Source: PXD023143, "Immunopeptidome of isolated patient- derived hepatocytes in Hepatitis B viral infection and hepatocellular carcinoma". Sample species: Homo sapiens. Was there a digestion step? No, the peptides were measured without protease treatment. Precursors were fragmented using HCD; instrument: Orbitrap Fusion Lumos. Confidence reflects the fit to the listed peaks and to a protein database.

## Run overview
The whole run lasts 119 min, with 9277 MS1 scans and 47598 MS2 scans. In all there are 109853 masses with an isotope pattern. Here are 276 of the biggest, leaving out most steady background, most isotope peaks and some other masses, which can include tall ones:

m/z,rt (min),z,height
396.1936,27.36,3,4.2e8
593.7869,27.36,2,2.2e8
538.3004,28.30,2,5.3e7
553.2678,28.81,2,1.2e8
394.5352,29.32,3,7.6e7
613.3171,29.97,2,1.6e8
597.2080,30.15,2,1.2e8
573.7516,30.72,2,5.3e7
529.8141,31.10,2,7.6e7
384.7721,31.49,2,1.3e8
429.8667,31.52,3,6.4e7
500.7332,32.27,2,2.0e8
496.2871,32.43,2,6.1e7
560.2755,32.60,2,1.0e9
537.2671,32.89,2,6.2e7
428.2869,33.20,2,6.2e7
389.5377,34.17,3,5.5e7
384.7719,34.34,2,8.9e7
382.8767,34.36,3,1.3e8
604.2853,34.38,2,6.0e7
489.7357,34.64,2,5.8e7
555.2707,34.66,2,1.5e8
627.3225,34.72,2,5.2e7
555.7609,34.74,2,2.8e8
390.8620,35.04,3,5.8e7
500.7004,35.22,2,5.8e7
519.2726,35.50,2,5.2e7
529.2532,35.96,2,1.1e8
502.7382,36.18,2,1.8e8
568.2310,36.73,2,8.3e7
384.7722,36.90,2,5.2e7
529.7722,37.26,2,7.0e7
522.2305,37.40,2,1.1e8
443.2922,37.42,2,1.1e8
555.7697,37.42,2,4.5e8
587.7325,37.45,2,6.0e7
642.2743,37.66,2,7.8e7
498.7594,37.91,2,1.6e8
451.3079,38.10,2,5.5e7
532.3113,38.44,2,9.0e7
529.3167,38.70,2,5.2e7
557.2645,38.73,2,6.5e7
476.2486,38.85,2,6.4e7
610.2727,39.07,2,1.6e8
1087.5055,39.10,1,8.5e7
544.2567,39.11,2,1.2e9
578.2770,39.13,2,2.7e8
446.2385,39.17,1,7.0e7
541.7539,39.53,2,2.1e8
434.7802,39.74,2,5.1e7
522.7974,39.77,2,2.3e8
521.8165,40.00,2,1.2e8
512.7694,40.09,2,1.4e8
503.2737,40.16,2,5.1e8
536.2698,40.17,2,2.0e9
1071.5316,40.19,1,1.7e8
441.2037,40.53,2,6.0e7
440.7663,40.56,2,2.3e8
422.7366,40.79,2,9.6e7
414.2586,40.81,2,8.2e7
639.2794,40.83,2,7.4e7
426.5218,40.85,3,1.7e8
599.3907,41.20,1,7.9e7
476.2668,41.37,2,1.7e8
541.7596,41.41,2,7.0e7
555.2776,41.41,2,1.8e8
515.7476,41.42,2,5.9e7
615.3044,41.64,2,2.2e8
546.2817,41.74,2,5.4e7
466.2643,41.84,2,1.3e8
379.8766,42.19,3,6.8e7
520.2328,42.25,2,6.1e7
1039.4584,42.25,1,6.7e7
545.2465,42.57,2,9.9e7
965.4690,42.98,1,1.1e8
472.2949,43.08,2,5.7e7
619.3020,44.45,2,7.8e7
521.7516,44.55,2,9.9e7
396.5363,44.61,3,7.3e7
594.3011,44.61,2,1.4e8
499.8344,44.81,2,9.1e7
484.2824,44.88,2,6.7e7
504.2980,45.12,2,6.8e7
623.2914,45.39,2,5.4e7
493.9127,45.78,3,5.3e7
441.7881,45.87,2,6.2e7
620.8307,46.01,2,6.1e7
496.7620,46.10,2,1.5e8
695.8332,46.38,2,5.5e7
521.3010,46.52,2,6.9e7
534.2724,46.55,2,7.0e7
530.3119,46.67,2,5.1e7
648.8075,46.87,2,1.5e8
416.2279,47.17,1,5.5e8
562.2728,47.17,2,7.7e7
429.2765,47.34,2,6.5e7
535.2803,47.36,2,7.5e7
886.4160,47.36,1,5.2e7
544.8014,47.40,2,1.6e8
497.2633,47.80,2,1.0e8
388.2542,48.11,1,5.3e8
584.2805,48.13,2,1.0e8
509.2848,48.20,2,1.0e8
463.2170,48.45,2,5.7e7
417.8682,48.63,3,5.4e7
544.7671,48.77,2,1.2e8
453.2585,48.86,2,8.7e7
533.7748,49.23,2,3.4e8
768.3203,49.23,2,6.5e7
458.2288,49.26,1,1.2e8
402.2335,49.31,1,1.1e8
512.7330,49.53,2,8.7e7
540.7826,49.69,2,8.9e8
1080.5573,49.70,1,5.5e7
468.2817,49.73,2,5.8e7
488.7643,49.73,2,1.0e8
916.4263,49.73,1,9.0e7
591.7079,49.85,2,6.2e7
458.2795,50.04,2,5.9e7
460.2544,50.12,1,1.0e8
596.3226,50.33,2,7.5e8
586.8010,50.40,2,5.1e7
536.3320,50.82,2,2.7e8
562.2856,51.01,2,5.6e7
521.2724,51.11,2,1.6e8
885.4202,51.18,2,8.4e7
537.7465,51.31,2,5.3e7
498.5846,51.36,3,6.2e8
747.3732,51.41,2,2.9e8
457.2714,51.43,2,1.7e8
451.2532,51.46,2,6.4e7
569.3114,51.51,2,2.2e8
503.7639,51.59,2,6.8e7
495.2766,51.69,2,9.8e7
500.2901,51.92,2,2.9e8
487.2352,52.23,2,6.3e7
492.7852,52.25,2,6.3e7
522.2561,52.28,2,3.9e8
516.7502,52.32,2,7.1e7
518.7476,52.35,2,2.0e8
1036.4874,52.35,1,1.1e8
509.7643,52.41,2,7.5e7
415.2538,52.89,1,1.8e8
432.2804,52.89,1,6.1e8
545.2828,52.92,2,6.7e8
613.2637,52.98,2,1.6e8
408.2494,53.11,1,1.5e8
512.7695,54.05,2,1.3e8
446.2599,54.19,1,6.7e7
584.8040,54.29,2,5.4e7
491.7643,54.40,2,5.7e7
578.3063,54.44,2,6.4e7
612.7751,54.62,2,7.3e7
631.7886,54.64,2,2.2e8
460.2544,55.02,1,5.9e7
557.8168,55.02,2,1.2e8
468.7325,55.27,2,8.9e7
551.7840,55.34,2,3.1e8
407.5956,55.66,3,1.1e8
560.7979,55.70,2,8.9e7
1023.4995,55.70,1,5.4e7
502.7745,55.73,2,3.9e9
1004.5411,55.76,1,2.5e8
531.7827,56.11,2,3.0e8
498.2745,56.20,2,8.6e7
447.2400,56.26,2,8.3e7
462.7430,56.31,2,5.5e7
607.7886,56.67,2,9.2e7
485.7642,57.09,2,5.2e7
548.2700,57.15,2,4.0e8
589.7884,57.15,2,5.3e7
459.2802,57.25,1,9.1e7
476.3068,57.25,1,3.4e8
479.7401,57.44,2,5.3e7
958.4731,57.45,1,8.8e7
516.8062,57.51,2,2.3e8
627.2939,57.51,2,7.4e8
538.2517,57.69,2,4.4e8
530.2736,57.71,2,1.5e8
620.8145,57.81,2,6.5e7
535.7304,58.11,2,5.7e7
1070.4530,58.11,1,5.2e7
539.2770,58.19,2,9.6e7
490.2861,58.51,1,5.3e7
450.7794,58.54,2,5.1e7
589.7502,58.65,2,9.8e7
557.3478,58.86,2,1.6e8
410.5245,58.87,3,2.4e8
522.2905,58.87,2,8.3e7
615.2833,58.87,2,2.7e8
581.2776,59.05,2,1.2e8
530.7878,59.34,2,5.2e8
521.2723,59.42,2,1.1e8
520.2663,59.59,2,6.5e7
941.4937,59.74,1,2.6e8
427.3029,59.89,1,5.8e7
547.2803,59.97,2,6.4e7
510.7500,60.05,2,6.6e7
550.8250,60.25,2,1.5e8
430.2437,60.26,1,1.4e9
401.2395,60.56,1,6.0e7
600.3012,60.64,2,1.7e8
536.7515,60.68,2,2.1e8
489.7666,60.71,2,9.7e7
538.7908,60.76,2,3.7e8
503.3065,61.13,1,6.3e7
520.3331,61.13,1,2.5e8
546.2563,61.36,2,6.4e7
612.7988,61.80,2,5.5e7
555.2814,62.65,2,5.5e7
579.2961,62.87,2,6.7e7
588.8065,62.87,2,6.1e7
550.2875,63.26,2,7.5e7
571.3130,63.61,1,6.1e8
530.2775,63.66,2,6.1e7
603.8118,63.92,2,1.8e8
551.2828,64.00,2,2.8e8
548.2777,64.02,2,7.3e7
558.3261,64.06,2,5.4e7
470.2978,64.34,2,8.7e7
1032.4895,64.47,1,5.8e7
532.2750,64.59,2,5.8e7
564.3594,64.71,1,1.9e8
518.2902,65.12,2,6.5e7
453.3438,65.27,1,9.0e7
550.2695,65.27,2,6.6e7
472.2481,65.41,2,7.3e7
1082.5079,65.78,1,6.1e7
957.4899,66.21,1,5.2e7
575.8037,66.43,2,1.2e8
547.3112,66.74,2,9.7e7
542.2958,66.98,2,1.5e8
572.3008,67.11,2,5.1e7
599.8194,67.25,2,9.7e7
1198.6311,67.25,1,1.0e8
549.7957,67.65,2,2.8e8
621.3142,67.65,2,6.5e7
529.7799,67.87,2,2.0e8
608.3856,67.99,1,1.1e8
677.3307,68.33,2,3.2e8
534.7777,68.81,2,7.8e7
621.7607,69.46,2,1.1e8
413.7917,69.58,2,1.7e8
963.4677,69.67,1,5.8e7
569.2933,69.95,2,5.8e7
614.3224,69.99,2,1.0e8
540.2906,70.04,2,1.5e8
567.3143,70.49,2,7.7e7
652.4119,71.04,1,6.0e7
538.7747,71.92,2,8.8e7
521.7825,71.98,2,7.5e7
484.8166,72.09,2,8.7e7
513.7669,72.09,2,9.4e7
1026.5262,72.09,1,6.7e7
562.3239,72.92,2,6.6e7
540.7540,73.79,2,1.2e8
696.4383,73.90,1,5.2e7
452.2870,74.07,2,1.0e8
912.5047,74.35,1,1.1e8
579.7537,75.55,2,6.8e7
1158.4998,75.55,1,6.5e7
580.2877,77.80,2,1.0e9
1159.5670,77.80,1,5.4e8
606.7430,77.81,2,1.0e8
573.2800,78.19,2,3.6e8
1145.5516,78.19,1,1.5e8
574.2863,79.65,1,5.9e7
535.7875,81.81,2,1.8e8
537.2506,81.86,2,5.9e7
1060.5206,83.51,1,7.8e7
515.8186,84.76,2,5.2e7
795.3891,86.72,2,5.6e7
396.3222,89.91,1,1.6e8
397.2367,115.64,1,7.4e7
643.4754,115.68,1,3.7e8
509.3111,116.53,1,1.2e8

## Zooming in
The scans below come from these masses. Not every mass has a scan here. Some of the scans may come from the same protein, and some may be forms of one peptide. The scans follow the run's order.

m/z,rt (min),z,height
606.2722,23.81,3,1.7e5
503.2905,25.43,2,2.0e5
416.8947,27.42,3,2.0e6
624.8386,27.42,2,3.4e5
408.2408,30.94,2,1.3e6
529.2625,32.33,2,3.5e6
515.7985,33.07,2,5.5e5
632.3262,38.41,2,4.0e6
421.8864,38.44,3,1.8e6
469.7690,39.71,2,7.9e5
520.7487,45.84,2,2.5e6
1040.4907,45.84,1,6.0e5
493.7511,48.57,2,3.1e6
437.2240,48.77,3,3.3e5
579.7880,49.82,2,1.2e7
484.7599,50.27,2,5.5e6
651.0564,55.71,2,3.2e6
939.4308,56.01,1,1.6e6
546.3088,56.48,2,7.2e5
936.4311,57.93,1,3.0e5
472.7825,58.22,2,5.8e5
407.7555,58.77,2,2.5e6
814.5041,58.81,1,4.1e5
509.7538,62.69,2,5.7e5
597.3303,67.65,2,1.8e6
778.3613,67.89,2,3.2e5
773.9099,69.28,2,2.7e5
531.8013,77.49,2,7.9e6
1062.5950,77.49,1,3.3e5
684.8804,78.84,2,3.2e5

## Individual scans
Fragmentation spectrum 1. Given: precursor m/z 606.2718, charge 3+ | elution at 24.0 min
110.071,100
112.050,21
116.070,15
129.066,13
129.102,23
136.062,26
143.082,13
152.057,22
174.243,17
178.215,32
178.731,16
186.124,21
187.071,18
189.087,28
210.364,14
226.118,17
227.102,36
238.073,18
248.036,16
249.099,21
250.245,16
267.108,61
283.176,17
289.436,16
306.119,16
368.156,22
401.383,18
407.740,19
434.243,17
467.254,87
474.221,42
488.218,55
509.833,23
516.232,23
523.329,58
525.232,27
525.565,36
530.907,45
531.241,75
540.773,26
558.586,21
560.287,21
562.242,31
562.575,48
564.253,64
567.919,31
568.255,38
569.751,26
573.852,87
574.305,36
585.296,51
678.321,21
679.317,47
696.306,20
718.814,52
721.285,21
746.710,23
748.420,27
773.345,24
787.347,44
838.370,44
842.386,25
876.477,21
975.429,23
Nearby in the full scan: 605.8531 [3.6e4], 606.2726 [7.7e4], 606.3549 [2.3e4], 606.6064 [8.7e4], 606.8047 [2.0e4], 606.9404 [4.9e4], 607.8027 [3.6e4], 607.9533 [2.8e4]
Leading candidate: HETPTTGNHYPSNHQP, probability 0.99
Protein: Phospholipid phosphatase 1 (PLPP1, O14494)
Fragment annotation: 116.070 y1, 679.317 y6, 842.386 y7, 267.108 b2, 368.156 b3, 838.370 b8, 975.429 b9, 488.218 b9++, 569.751 b10++, 718.814 b13++, 787.347 b14++, 226.118 y2-H2O, 227.102 y2-NH3, 564.253 y5-H2O, 249.099 b2-H2O, 110.071 imm(H)

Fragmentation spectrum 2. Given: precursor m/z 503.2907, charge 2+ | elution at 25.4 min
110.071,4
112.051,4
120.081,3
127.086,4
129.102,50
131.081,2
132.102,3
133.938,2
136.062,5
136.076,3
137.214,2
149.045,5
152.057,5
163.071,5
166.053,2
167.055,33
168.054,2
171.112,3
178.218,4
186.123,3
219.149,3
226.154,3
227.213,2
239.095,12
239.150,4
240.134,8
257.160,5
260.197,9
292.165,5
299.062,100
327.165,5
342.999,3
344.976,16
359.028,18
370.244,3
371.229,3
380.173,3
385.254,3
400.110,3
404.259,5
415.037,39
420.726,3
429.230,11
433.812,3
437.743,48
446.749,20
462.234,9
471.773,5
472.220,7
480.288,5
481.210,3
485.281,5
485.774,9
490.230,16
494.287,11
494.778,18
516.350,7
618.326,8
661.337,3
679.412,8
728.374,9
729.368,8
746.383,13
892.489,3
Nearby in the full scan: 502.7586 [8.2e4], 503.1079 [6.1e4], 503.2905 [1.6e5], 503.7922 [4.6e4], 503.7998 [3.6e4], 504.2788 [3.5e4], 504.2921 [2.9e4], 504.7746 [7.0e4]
Leading candidate: (pyro)-QSKYKQKL, probability 0.99
Protein: Epithelial-stromal interaction protein 1 (EPSTI1, Q96J88)
Fragment annotation: 132.102 y1, 260.197 y2, 516.350 y4, 679.412 y5, 404.259 y6++, 327.165 b3, 490.230 b4, 618.326 b5, 746.383 b6, 437.743 b7++, 370.244 y3-H2O, 371.229 y3-NH3, 472.220 b4-H2O, 728.374 b6-H2O, 429.230 b7-NH3++, 462.234 a4, 494.287 prec-H2O++, 494.778 prec-NH3++, 385.254 int KQK, 136.076 imm(Y)

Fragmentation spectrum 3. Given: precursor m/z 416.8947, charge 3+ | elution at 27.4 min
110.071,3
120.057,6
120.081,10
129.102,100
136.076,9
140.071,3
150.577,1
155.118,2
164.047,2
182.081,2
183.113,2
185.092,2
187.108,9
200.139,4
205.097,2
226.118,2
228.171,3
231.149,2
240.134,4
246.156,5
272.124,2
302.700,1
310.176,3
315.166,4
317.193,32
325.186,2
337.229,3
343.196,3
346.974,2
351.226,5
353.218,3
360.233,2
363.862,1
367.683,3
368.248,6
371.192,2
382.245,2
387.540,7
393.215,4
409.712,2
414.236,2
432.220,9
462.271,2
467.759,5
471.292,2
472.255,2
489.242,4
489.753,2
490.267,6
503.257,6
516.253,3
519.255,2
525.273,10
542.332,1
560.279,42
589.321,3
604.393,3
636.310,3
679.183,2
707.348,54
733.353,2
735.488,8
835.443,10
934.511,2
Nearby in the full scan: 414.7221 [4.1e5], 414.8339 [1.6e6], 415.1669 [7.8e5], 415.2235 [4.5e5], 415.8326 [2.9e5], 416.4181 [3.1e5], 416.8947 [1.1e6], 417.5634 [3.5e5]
Leading candidate: AKDVKFGADARA, probability 0.99
Protein: 60 kDa heat shock protein, mitochondrial (HSPD1, P10809)
Fragment annotation: 246.156 y2, 317.193 y3, 432.220 y4, 503.257 y5, 560.279 y6, 707.348 y7, 835.443 y8, 934.511 y9, 467.759 y9++, 525.273 y10++, 589.321 y11++, 393.215 y11+++, 200.139 b2, 315.166 b3, 414.236 b4, 542.332 b5, 409.712 y8-NH3++, 183.113 b2-NH3, 205.097 int FG, 228.171 int VK, 343.196 int KDV, 471.292 int KDVK, 490.267 int DVKF, 120.081 imm(F)

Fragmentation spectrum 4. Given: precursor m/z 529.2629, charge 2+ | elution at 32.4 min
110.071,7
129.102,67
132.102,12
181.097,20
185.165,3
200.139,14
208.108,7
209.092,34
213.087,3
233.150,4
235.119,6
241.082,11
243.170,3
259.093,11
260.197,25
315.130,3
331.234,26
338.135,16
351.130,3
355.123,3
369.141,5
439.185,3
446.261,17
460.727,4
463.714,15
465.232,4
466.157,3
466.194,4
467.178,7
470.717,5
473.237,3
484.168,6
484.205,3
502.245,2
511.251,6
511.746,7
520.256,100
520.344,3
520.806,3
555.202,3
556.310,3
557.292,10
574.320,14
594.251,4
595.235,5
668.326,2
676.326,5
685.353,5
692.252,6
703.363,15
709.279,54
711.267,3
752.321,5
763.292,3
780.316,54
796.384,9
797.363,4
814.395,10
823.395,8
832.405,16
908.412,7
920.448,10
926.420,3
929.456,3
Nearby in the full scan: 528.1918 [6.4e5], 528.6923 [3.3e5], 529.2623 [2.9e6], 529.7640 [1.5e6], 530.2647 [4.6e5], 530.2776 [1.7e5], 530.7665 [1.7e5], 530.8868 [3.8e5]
Leading candidate: QPEEQDAKL, probability 0.99
Protein: Glutathione S-transferase A2 (GSTA2, P09210)
Fragment annotation: 132.102 y1, 260.197 y2, 331.234 y3, 446.261 y4, 574.320 y5, 703.363 y6, 832.405 y7, 929.456 y8, 465.232 y8++, 484.205 b4, 926.420 b8, 463.714 b8++, 243.170 y2-NH3, 556.310 y5-H2O, 557.292 y5-NH3, 685.353 y6-H2O, 814.395 y7-H2O, 208.108 b2-H2O, 209.092 b2-NH3, 338.135 b3-NH3, 466.194 b4-H2O, 467.178 b4-NH3, 594.251 b5-H2O, 595.235 b5-NH3, 709.279 b6-H2O, 780.316 b7-H2O, 908.412 b8-H2O, 520.256 prec-H2O++, 200.139 int AK, 241.082 int EE-H2O, 259.093 int EE, 315.130 int QDA

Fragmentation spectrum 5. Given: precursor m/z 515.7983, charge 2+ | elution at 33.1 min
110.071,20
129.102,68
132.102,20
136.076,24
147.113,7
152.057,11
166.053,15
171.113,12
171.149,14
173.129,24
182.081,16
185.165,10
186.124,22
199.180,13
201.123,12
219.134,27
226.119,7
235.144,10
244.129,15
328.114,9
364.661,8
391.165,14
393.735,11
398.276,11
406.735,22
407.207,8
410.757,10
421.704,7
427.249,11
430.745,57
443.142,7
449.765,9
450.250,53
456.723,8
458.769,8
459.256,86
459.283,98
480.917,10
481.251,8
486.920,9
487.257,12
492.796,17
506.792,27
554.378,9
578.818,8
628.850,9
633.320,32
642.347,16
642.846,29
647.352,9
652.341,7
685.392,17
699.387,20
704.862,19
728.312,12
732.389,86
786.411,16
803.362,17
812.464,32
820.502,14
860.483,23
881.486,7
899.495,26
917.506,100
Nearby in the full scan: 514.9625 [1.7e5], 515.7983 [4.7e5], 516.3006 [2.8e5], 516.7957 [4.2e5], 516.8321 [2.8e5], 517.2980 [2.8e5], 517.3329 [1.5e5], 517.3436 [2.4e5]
Leading candidate: LGKVREESL, probability 0.99
Protein: Zinc finger and BTB domain-containing protein 40 (ZBTB40, Q9NUA8)
Fragment annotation: 132.102 y1, 219.134 y2, 633.320 y5, 732.389 y6, 860.483 y7, 430.745 y7++, 917.506 y8, 459.256 y8++, 171.113 b2, 398.276 b4, 554.378 b5, 812.464 b7, 406.735 b7++, 899.495 b8, 450.250 b8++, 201.123 y2-H2O, 881.486 b8-H2O, 506.792 prec-H2O++, 186.124 int GK

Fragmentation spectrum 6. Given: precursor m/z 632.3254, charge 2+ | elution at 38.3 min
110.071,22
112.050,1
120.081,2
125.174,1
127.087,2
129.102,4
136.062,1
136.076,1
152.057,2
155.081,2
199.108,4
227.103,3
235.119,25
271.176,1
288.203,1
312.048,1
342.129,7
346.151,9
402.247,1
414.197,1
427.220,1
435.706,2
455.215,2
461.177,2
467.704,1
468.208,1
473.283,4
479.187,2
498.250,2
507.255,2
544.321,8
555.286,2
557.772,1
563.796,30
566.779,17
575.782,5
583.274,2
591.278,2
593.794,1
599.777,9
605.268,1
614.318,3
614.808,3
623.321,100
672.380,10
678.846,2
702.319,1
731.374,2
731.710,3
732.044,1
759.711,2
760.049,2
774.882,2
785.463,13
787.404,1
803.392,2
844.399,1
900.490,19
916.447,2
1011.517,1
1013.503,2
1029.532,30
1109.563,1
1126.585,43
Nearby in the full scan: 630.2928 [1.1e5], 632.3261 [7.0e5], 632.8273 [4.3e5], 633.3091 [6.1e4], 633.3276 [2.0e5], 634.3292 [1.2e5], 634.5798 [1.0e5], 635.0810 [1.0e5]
Leading candidate: HPEDLQAANRL, probability 0.99
Protein: ADP-ribosylation factor-binding protein GGA2 (GGA2, Q9UJY4)
Fragment annotation: 288.203 y2, 402.247 y3, 473.283 y4, 544.321 y5, 672.380 y6, 785.463 y7, 900.490 y8, 1029.532 y9, 1126.585 y10, 563.796 y10++, 235.119 b2, 479.187 b4, 566.779 b10++, 271.176 y2-NH3, 1011.517 y9-H2O, 1109.563 y10-NH3, 555.286 y10-NH3++, 346.151 b3-H2O, 461.177 b4-H2O, 702.319 b6-H2O, 844.399 b8-H2O, 557.772 b10-H2O++, 623.321 prec-H2O++, 199.108 int PE-CO, 227.103 int PE, 342.129 int PED, 455.215 int PEDL, 583.274 int PEDLQ, 110.071 imm(H)

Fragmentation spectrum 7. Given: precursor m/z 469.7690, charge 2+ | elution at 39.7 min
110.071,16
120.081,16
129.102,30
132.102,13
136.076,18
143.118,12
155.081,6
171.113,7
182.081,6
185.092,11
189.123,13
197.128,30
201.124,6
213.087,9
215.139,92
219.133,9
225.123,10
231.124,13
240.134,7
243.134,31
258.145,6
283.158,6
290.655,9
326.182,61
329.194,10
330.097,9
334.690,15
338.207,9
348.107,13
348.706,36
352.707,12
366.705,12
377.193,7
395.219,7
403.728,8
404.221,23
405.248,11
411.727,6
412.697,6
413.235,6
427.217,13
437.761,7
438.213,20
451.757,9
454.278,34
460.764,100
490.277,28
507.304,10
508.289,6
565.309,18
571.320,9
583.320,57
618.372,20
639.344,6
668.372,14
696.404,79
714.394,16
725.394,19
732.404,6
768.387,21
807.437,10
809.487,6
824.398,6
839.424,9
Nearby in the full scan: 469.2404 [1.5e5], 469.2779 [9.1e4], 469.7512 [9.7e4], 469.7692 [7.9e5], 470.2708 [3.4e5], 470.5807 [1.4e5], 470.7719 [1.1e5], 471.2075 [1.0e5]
Leading candidate: ELLEKHGL, probability 0.99
Protein: NBAS subunit of NRZ tethering complex (NBAS, A2RRP1)
Fragment annotation: 132.102 y1, 189.123 y2, 326.182 y3, 454.278 y4, 583.320 y5, 696.404 y6, 348.706 y6++, 809.487 y7, 405.248 y7++, 243.134 b2, 807.437 b7, 404.221 b7++, 171.113 y2-H2O, 565.309 y5-H2O, 283.158 y5-H2O++, 225.123 b2-H2O, 338.207 b3-H2O, 732.404 b6-H2O, 366.705 b6-H2O++, 395.219 b7-H2O++, 215.139 a2, 460.764 prec-H2O++, 240.134 int EK-H2O, 258.145 int EK, 508.289 int LEKH, 110.071 imm(H)

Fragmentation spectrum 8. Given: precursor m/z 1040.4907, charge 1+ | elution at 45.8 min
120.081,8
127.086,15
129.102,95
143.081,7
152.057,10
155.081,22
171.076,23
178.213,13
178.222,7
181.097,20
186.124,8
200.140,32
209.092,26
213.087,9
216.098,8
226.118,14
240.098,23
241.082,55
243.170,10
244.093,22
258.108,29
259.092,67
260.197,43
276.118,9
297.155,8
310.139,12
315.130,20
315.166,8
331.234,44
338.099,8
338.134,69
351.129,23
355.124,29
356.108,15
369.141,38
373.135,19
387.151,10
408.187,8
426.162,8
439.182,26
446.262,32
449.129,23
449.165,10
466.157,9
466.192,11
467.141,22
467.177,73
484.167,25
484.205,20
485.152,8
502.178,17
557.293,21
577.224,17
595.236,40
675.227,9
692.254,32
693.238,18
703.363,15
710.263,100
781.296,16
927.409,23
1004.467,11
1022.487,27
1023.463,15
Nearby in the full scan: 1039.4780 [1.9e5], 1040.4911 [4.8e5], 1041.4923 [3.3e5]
Compared with scan 4, the neutral mass is about 17.03 Da lighter. Shared peaks include scan 4's y2, y3, y4 and y6. Shifted by that mass: scan 4's b4 to 467.177.
Leading candidate: (pyro)-QPEEQDAKL, probability 0.99
Protein: Glutathione S-transferase A2 (GSTA2, P09210)
Fragment annotation: 260.197 y2, 331.234 y3, 446.262 y4, 703.363 y6, 209.092 b2, 338.134 b3, 467.177 b4, 595.236 b5, 710.263 b6, 781.296 b7, 557.293 y5-NH3, 449.165 b4-H2O, 577.224 b5-H2O, 692.254 b6-H2O, 693.238 b6-NH3, 181.097 a2, 310.139 a3, 439.182 a4, 1022.487 prec-H2O, 1023.463 prec-NH3, 200.140 int AK, 216.098 int QD-CO, 240.098 int EQ-H2O, 241.082 int EE-H2O, 244.093 int QD, 258.108 int EQ, 259.092 int EE, 315.130 int QDA, 315.166 int DAK, 355.124 int EQD-H2O, 369.141 int EEQ-H2O, 373.135 int EQD, 387.151 int EEQ, 484.205 int PEEQ, 502.178 int EEQD

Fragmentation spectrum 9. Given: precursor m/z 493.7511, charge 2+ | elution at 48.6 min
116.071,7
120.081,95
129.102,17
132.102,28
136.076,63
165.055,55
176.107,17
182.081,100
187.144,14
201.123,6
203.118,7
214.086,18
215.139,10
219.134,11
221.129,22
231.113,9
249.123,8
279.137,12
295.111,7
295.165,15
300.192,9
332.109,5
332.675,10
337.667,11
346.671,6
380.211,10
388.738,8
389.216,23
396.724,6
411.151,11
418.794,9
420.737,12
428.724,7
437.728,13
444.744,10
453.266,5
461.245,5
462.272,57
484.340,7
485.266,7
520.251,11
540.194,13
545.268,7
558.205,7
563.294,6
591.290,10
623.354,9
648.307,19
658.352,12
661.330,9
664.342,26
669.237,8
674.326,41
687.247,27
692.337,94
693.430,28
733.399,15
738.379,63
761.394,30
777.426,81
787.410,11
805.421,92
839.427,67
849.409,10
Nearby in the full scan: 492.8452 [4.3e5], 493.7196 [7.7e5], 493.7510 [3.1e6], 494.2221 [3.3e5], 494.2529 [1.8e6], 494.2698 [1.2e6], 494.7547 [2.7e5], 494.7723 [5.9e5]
Leading candidate: FTDRATLY, probability 0.99
Protein: Gem-associated protein 5 (GEMIN5, Q8TEQ6)
Fragment annotation: 182.081 y1, 295.165 y2, 623.354 y5, 738.379 y6, 839.427 y7, 249.123 b2, 520.251 b4, 591.290 b5, 692.337 b6, 346.671 b6++, 805.421 b7, 231.113 b2-H2O, 674.326 b6-H2O, 337.667 b6-H2O++, 787.410 b7-H2O, 221.129 a2, 563.294 a5, 664.342 a6, 777.426 a7, 187.144 int TL-CO, 215.139 int TL, 120.081 imm(F), 136.076 imm(Y)

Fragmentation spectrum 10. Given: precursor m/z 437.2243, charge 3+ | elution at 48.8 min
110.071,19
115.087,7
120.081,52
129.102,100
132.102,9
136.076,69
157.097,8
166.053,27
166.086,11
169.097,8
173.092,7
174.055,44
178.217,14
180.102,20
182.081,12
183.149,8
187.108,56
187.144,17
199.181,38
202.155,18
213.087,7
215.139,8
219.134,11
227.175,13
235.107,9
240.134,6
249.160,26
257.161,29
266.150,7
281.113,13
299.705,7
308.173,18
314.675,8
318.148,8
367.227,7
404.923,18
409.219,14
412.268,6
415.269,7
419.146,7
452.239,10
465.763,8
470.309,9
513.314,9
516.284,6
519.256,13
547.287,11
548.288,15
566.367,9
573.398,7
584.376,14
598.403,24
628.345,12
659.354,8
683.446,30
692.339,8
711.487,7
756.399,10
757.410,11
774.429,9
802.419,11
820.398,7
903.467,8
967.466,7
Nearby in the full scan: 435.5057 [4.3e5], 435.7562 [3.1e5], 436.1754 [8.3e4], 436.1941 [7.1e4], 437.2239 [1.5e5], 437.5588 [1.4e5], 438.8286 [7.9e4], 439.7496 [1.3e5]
Leading candidate: DVKFGADARALM(ox), probability 0.99
Protein: 60 kDa heat shock protein, mitochondrial (HSPD1, P10809)
Fragment annotation: 166.053 y1, 692.339 y6, 820.398 y8, 967.466 y9, 548.288 y10++, 547.287 b5, 215.139 y2-CH4SO, 513.314 y5-CH4SO, 628.345 y6-CH4SO, 756.399 y8-CH4SO, 903.467 y9-CH4SO, 516.284 y10-CH4SO++, 187.108 a2, 120.081 imm(F)

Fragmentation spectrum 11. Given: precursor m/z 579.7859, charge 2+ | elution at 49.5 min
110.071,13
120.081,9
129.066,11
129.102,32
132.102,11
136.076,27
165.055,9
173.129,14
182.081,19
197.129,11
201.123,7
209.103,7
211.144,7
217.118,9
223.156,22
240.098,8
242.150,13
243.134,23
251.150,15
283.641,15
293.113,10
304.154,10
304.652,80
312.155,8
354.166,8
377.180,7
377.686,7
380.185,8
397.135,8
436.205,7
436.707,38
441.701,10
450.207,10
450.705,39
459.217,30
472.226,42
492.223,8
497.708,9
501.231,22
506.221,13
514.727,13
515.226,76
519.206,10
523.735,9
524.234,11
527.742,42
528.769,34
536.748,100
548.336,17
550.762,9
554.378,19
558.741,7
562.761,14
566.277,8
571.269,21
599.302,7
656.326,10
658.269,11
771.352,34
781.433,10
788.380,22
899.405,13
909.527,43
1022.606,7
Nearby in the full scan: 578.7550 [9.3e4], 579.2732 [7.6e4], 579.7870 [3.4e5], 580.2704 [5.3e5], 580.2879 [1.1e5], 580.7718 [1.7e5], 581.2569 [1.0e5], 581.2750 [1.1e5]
Leading candidate: IPVDSSGDQQL, probability 0.90
Protein: Spatacsin (SPG11, Q96JI7)
Fragment annotation: 132.102 y1, 211.144 b2, 599.302 b6, 656.326 b7, 771.352 b8, 899.405 b9, 242.150 y2-H2O, 243.134 y2-NH3, 571.269 prec-NH3++

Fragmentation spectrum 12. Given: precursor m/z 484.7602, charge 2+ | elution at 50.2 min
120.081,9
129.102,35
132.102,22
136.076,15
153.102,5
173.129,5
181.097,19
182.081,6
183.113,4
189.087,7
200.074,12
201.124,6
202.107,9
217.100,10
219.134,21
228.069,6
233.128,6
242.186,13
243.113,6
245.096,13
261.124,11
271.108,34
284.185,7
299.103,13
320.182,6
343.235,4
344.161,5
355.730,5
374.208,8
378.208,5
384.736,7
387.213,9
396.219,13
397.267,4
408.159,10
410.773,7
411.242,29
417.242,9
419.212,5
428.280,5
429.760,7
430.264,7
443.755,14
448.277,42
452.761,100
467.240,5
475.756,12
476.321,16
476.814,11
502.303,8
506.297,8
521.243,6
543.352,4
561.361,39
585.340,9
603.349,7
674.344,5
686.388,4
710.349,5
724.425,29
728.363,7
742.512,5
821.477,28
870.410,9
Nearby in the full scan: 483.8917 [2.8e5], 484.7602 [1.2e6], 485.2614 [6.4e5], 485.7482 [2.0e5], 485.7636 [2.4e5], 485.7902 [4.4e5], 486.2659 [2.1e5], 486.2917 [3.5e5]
Leading candidate: M(ox)PYIKTSL, probability 0.99
Protein: Cytoplasmic aconitate hydratase (ACO1, P21399)
Fragment annotation: 132.102 y1, 219.134 y2, 320.182 y3, 448.277 y4, 561.361 y5, 724.425 y6, 821.477 y7, 411.242 y7++, 245.096 b2, 408.159 b3, 521.243 b4, 419.212 b7++, 201.124 y2-H2O, 430.264 y4-H2O, 543.352 y5-H2O, 181.097 b2-CH4SO, 344.161 b3-CH4SO, 585.340 b5-CH4SO, 686.388 b6-CH4SO, 217.100 a2, 452.761 prec-CH4SO++, 475.756 prec-H2O++, 343.235 int IKT, 374.208 int PYI, 502.303 int PYIK, 506.297 int YIKT, 603.349 int PYIKT, 136.076 imm(Y)

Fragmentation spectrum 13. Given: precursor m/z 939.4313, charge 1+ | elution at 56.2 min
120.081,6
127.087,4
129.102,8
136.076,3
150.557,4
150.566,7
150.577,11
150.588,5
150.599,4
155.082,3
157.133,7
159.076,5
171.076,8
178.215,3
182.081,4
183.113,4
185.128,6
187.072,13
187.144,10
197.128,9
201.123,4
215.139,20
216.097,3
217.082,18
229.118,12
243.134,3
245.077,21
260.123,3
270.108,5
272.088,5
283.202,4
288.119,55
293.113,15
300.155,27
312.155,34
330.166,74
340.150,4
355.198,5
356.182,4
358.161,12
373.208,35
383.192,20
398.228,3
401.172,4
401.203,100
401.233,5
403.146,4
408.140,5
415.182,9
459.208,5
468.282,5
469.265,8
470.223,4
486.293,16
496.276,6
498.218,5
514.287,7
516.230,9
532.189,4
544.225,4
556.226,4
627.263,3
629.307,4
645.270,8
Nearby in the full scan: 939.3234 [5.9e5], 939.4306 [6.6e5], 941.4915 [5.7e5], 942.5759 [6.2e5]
Leading candidate: LTDAIDEY, probability 0.98
Protein: Spatacsin (SPG11, Q96JI7)
Fragment annotation: 182.081 y1, 215.139 b2, 330.166 b3, 401.203 b4, 514.287 b5, 629.307 b6, 293.113 y2-H2O, 408.140 y3-H2O, 383.192 b4-H2O, 496.276 b5-H2O, 187.144 a2, 373.208 a4, 486.293 a5, 270.108 int TDA-H2O, 288.119 int TDA, 300.155 int DAI, 340.150 int IDE-H2O, 358.161 int IDE, 415.182 int DAID, 136.076 imm(Y)

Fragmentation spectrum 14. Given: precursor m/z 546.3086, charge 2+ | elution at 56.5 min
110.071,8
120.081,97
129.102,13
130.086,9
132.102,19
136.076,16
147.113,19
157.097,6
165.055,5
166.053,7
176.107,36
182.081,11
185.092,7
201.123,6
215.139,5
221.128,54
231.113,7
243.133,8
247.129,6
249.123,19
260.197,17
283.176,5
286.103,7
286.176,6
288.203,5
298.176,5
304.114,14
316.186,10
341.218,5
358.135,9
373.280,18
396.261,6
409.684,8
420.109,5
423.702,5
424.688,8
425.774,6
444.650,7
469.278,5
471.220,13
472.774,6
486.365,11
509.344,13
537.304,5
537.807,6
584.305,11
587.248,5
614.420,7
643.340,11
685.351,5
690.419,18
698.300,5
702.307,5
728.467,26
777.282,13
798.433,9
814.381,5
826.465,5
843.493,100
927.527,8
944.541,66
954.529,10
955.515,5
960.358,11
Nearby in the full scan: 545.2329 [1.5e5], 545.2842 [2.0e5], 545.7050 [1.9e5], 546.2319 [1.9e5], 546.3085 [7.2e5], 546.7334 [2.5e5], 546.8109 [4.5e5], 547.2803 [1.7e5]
Leading candidate: FTDNQILLK, probability 0.99
Protein: Zinc finger and BTB domain-containing protein 40 (ZBTB40, Q9NUA8)
Fragment annotation: 147.113 y1, 260.197 y2, 373.280 y3, 486.365 y4, 614.420 y5, 728.467 y6, 843.493 y7, 944.541 y8, 472.774 y8++, 249.123 b2, 129.102 y1-H2O, 130.086 y1-NH3, 826.465 y7-NH3, 231.113 b2-H2O, 702.307 b6-NH3, 221.128 a2, 537.304 prec-H2O++, 358.135 int DNQ, 469.278 int NQIL, 471.220 int DNQI, 120.081 imm(F), 537.807 prec-H2O++ isotope

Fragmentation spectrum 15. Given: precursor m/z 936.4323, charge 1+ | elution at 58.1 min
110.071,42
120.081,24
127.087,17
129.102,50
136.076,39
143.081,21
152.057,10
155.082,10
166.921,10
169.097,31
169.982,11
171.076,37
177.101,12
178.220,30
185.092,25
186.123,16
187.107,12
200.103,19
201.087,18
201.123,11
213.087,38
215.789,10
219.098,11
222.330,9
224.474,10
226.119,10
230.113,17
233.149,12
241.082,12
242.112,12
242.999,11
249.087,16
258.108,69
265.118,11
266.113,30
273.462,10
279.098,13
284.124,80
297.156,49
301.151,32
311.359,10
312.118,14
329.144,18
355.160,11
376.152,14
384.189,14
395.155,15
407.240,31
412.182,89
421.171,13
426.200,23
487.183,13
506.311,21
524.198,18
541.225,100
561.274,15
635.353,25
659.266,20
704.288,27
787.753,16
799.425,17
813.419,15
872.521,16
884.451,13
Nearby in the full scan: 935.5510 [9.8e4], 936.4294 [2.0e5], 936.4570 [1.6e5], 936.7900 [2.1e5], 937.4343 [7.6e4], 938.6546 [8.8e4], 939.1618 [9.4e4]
Leading candidate: DPAQEYTL, probability 0.99
Protein: UDP-glucose:glycoprotein glucosyltransferase 2 (UGGT2, Q9NYU1)
Fragment annotation: 233.149 y2, 213.087 b2, 284.124 b3, 412.182 b4, 541.225 b5, 704.288 b6, 395.155 b4-NH3, 524.198 b5-NH3, 185.092 a2, 384.189 a4, 297.156 int PAQ, 329.144 int AQE, 421.171 int QEY, 426.200 int PAQE, 136.076 imm(Y)

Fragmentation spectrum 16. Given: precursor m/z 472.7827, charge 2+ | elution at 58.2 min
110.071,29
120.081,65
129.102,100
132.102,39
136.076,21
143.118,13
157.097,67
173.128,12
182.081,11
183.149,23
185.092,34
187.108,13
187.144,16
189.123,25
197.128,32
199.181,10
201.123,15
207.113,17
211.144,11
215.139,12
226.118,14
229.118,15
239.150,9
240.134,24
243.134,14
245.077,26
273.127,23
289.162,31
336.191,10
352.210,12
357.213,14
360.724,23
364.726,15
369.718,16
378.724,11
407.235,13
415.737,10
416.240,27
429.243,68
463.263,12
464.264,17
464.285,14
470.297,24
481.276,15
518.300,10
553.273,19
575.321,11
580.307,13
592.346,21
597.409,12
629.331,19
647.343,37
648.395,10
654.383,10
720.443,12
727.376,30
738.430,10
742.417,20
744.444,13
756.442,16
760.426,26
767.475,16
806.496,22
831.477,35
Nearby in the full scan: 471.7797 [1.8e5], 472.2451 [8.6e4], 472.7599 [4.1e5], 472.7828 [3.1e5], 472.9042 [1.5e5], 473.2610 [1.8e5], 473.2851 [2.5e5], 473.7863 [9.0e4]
Leading candidate: (pyro)-QIKQKFGL, probability 0.99
Protein: BTB/POZ domain-containing protein 16 (BTBD16, Q32M84)
Fragment annotation: 132.102 y1, 189.123 y2, 336.191 y3, 464.285 y4, 592.346 y5, 720.443 y6, 360.724 y6++, 481.276 b4, 756.442 b6, 378.724 b6++, 407.235 b7++, 575.321 y5-NH3, 352.210 y6-NH3++, 207.113 b2-H2O, 463.263 b4-H2O, 738.430 b6-H2O, 369.718 b6-H2O++, 197.128 a2, 464.264 prec-NH3++, 120.081 imm(F)

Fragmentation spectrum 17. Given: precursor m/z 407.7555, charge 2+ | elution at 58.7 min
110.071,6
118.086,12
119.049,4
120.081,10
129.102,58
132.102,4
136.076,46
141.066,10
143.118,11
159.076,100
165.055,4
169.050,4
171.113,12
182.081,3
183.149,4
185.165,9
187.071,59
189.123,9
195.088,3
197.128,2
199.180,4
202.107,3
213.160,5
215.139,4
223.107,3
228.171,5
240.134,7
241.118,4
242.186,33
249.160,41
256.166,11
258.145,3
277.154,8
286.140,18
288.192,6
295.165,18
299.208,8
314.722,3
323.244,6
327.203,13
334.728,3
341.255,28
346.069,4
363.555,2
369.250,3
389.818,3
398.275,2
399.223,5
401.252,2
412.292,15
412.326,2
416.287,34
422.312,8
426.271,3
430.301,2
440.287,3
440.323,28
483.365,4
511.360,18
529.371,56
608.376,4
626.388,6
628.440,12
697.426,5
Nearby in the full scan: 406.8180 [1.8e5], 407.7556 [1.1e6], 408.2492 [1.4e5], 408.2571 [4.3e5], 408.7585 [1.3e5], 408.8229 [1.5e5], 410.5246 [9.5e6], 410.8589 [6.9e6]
Leading candidate: DAVLKVAV, probability 0.99
Protein: Macrophage colony-stimulating factor 1 receptor (CSF1R, P07333)
Fragment annotation: 118.086 y1, 189.123 y2, 288.192 y3, 416.287 y4, 529.371 y5, 628.440 y6, 314.722 y6++, 187.071 b2, 286.140 b3, 399.223 b4, 626.388 b6, 697.426 b7, 171.113 y2-H2O, 398.275 y4-H2O, 608.376 b6-H2O, 159.076 a2, 258.145 a3, 185.165 int VL-CO, 213.160 int VL, 228.171 int KV, 242.186 int LK, 299.208 int KVA, 341.255 int VLK, 412.292 int AVLK, 440.323 int VLKV

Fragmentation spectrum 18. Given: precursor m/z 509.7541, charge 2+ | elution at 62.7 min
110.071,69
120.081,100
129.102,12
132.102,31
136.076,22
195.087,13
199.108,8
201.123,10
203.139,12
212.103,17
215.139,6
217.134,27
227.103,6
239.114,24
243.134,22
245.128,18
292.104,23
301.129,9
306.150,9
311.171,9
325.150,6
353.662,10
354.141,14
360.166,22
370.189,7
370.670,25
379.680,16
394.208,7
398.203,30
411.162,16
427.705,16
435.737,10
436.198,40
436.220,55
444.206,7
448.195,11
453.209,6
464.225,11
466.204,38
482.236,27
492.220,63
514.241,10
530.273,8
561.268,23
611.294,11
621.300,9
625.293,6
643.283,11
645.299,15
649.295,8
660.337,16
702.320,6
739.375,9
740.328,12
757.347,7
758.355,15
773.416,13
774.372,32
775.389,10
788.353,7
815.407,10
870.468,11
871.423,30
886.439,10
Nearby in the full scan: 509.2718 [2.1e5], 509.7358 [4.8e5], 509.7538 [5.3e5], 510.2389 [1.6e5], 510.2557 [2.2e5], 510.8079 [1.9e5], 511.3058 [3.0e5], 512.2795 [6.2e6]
Leading candidate: FPNVYHEL, probability 0.99
Protein: Lysophospholipase-like protein 1 (LYPLAL1, Q5VWZ2)
Fragment annotation: 132.102 y1, 398.203 y3, 561.268 y4, 660.337 y5, 774.372 y6, 871.423 y7, 436.220 y7++, 245.128 b2, 621.300 b5, 758.355 b6, 379.680 b6++, 444.206 b7++, 243.134 y2-H2O, 757.347 y6-NH3, 427.705 y7-NH3++, 217.134 a2, 212.103 int PN, 301.129 int YH, 311.171 int PNV, 514.241 int NVYH, 611.294 int PNVYH, 110.071 imm(H), 120.081 imm(F), 136.076 imm(Y)

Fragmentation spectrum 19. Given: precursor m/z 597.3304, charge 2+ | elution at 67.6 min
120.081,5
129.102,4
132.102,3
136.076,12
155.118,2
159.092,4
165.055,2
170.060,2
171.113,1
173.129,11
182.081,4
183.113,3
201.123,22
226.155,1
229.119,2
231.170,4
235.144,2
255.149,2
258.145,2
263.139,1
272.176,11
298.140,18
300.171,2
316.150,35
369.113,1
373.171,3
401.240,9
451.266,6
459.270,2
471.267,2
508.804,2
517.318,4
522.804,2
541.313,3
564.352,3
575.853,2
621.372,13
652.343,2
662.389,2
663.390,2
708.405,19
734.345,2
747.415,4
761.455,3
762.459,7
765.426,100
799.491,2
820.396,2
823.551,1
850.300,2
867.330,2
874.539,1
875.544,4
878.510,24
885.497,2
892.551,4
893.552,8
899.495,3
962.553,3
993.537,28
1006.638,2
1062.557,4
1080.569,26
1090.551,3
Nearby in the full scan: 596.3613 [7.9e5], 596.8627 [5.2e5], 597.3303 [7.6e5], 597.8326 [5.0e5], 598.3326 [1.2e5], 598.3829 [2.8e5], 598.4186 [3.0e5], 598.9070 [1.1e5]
Leading candidate: LSDIGSGIRYL, probability 0.99
Protein: Inhibitor of nuclear factor kappa-B kinase subunit alpha (CHUK, O15111)
Fragment annotation: 132.102 y1, 451.266 y3, 564.352 y4, 621.372 y5, 708.405 y6, 765.426 y7, 878.510 y8, 993.537 y9, 1080.569 y10, 201.123 b2, 316.150 b3, 899.495 b9, 1062.557 b10, 747.415 y7-H2O, 183.113 b2-H2O, 298.140 b3-H2O, 173.129 a2, 171.113 int IG, 229.119 int DI, 258.145 int IGS, 373.171 int SDIG, 136.076 imm(Y)

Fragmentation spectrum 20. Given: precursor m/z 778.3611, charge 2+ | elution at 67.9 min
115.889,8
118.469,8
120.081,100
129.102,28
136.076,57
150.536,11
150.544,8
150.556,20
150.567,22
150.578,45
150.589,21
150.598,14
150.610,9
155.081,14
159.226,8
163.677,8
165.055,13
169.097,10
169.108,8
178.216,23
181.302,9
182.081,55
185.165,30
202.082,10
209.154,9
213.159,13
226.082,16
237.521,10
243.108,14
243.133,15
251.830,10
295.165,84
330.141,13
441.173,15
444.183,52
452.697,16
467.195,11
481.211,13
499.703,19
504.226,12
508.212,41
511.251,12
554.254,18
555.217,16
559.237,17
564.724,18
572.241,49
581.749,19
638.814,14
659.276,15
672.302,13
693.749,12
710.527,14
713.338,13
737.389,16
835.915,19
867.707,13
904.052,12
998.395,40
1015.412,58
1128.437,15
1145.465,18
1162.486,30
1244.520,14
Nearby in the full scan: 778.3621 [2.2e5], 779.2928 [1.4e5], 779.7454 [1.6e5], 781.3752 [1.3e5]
Leading candidate: NSQNQSNNQFVLY, probability 0.99
Protein: Kininogen-1 (KNG1, P01042)
Fragment annotation: 182.081 y1, 295.165 y2, 202.082 b2, 330.141 b3, 444.183 b4, 572.241 b5, 659.276 b6, 1015.412 b9, 1162.486 b10, 555.217 b5-NH3, 998.395 b9-NH3, 1145.465 b10-NH3, 1244.520 b11-NH3, 185.165 int VL-CO, 213.159 int VL, 243.108 int QN, 120.081 imm(F), 136.076 imm(Y)

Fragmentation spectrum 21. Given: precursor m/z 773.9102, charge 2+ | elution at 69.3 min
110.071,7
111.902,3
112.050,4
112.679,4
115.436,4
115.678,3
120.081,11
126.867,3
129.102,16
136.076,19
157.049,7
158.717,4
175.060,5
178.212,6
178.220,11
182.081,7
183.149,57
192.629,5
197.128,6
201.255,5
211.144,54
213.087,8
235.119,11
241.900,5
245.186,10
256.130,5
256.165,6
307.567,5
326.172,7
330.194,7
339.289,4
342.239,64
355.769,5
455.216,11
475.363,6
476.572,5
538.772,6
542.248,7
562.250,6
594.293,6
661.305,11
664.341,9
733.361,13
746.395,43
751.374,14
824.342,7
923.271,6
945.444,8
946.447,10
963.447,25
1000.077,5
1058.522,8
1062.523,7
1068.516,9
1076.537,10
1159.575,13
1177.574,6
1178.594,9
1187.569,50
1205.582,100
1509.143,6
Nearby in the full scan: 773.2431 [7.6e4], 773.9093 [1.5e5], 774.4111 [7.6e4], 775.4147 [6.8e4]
Leading candidate: HPISTQSPDLEPIL, probability 0.99
Protein: Kininogen-1 (KNG1, P01042)
Fragment annotation: 245.186 y2, 342.239 y3, 235.119 b2, 664.341 b6, 751.374 b7, 963.447 b9, 1076.537 b10, 538.772 b10++, 1205.582 b11, 330.194 b3-H2O, 733.361 b7-H2O, 945.444 b9-H2O, 1058.522 b10-H2O, 1187.569 b11-H2O, 594.293 b11-H2O++, 183.149 int PI-CO, 211.144 int PI, 213.087 int PD, 326.172 int PDL, 455.216 int PDLE, 110.071 imm(H), 946.447 b9-H2O isotope

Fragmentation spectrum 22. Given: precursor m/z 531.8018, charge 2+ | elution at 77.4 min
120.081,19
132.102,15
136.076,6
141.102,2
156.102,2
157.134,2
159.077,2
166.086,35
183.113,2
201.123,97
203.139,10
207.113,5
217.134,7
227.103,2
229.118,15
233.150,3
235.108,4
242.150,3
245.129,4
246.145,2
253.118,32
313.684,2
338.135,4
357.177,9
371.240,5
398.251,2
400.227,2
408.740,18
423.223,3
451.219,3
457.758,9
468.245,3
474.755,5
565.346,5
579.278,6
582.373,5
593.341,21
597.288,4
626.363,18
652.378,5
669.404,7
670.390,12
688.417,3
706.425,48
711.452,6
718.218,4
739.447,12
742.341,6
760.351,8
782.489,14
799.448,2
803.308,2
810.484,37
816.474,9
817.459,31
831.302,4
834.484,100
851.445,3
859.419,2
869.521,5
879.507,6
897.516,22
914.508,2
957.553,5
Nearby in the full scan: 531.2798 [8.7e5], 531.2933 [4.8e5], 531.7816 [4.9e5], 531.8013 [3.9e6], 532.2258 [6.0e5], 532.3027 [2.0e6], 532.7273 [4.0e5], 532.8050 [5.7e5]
Leading candidate: DIQLRIASF, probability 0.99
Protein: Kininogen-1 (KNG1, P01042)
Fragment annotation: 166.086 y1, 253.118 y2, 593.341 y5, 706.425 y6, 834.484 y7, 229.118 b2, 357.177 b3, 626.363 b5, 313.684 b5++, 739.447 b6, 810.484 b7, 897.516 b8, 235.108 y2-H2O, 688.417 y6-H2O, 816.474 y7-H2O, 817.459 y7-NH3, 408.740 y7-H2O++, 879.507 b8-H2O, 201.123 a2, 711.452 a6, 782.489 a7, 869.521 a8, 159.077 int AS, 242.150 int IQ, 398.251 int QLR, 120.081 imm(F)

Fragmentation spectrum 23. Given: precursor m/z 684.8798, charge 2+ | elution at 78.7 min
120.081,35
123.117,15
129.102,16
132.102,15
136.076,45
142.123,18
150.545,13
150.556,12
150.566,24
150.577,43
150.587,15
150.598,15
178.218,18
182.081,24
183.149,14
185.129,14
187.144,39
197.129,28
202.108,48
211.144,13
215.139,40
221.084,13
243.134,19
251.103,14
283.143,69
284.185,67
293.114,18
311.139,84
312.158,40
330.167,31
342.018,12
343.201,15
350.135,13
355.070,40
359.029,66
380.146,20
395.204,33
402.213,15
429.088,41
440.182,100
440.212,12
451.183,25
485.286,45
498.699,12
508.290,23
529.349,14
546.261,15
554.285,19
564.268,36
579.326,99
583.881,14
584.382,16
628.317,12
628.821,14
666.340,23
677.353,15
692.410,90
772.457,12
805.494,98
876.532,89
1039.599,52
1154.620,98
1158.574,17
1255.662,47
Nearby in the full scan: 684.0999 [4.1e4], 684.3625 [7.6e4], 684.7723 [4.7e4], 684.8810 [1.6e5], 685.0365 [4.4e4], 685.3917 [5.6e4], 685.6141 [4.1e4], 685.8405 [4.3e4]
Leading candidate: ITDYALIAIGRY, probability 0.99
Protein: F-box/LRR-repeat protein 17 (FBXL17, Q9UF56)
Fragment annotation: 182.081 y1, 395.204 y3, 508.290 y4, 579.326 y5, 692.410 y6, 805.494 y7, 876.532 y8, 1039.599 y9, 1154.620 y10, 1255.662 y11, 215.139 b2, 330.167 b3, 564.268 b5, 677.353 b6, 197.129 b2-H2O, 312.158 b3-H2O, 546.261 b5-H2O, 187.144 a2, 185.129 int AL, 350.135 int DYA, 380.146 int TDY, 451.183 int TDYA, 136.076 imm(Y)

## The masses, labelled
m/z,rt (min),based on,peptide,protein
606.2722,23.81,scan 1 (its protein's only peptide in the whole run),HETPTTGNHYPSNHQP,PLPP1 (rests on one peptide)
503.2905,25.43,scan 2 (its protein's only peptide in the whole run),(pyro)-QSKYKQKL,EPSTI1 (rests on one peptide)
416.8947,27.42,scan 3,AKDVKFGADARA,HSPD1
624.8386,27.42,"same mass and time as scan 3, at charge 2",AKDVKFGADARA,HSPD1
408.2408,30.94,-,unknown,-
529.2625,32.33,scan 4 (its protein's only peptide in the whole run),QPEEQDAKL,GSTA2 (rests on one peptide)
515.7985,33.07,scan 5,LGKVREESL,ZBTB40
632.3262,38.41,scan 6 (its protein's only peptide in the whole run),HPEDLQAANRL,GGA2 (rests on one peptide)
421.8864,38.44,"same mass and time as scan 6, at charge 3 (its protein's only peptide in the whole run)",HPEDLQAANRL,GGA2 (rests on one peptide)
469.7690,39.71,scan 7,ELLEKHGL,NBAS
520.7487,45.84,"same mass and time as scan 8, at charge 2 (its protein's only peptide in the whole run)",(pyro)-QPEEQDAKL,GSTA2 (rests on one peptide)
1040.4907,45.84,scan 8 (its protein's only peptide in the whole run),(pyro)-QPEEQDAKL,GSTA2 (rests on one peptide)
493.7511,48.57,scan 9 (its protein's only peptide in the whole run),FTDRATLY,GEMIN5 (rests on one peptide)
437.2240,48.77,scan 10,DVKFGADARALM(ox),HSPD1
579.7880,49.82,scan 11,IPVDSSGDQQL,SPG11
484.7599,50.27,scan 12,M(ox)PYIKTSL,ACO1
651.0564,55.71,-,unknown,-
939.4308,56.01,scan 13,LTDAIDEY,SPG11
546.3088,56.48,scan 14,FTDNQILLK,ZBTB40
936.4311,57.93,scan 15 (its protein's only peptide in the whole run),DPAQEYTL,UGGT2 (rests on one peptide)
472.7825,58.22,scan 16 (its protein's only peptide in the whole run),(pyro)-QIKQKFGL,BTBD16 (rests on one peptide)
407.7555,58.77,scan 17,DAVLKVAV,CSF1R
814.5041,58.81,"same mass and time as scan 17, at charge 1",DAVLKVAV,CSF1R
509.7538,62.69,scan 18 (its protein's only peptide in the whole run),FPNVYHEL,LYPLAL1 (rests on one peptide)
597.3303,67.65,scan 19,LSDIGSGIRYL,CHUK
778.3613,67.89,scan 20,NSQNQSNNQFVLY,KNG1
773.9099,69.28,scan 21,HPISTQSPDLEPIL,KNG1
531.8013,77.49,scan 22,DIQLRIASF,KNG1
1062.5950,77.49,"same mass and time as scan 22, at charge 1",DIQLRIASF,KNG1
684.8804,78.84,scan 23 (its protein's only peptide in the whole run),ITDYALIAIGRY,FBXL17 (rests on one peptide)

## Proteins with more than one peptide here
- Scans 3 and 10: 2 peptides of 60 kDa heat shock protein, mitochondrial (HSPD1, P10809). These scans cover residues 27-40 of its 573 residues.
- Scans 5 and 14: 2 peptides of Zinc finger and BTB domain-containing protein 40 (ZBTB40, Q9NUA8). These scans cover residues 296-304 and 477-485 of its 1239 residues.
- Scans 11 and 13: 2 peptides of Spatacsin (SPG11, Q96JI7). These scans cover residues 470-480 and 661-668 of its 2443 residues.
- Scans 20, 21 and 22: 3 peptides of Kininogen-1 (KNG1, P01042). These scans cover residues 45-57, 147-160 and 236-244 of its 644 residues.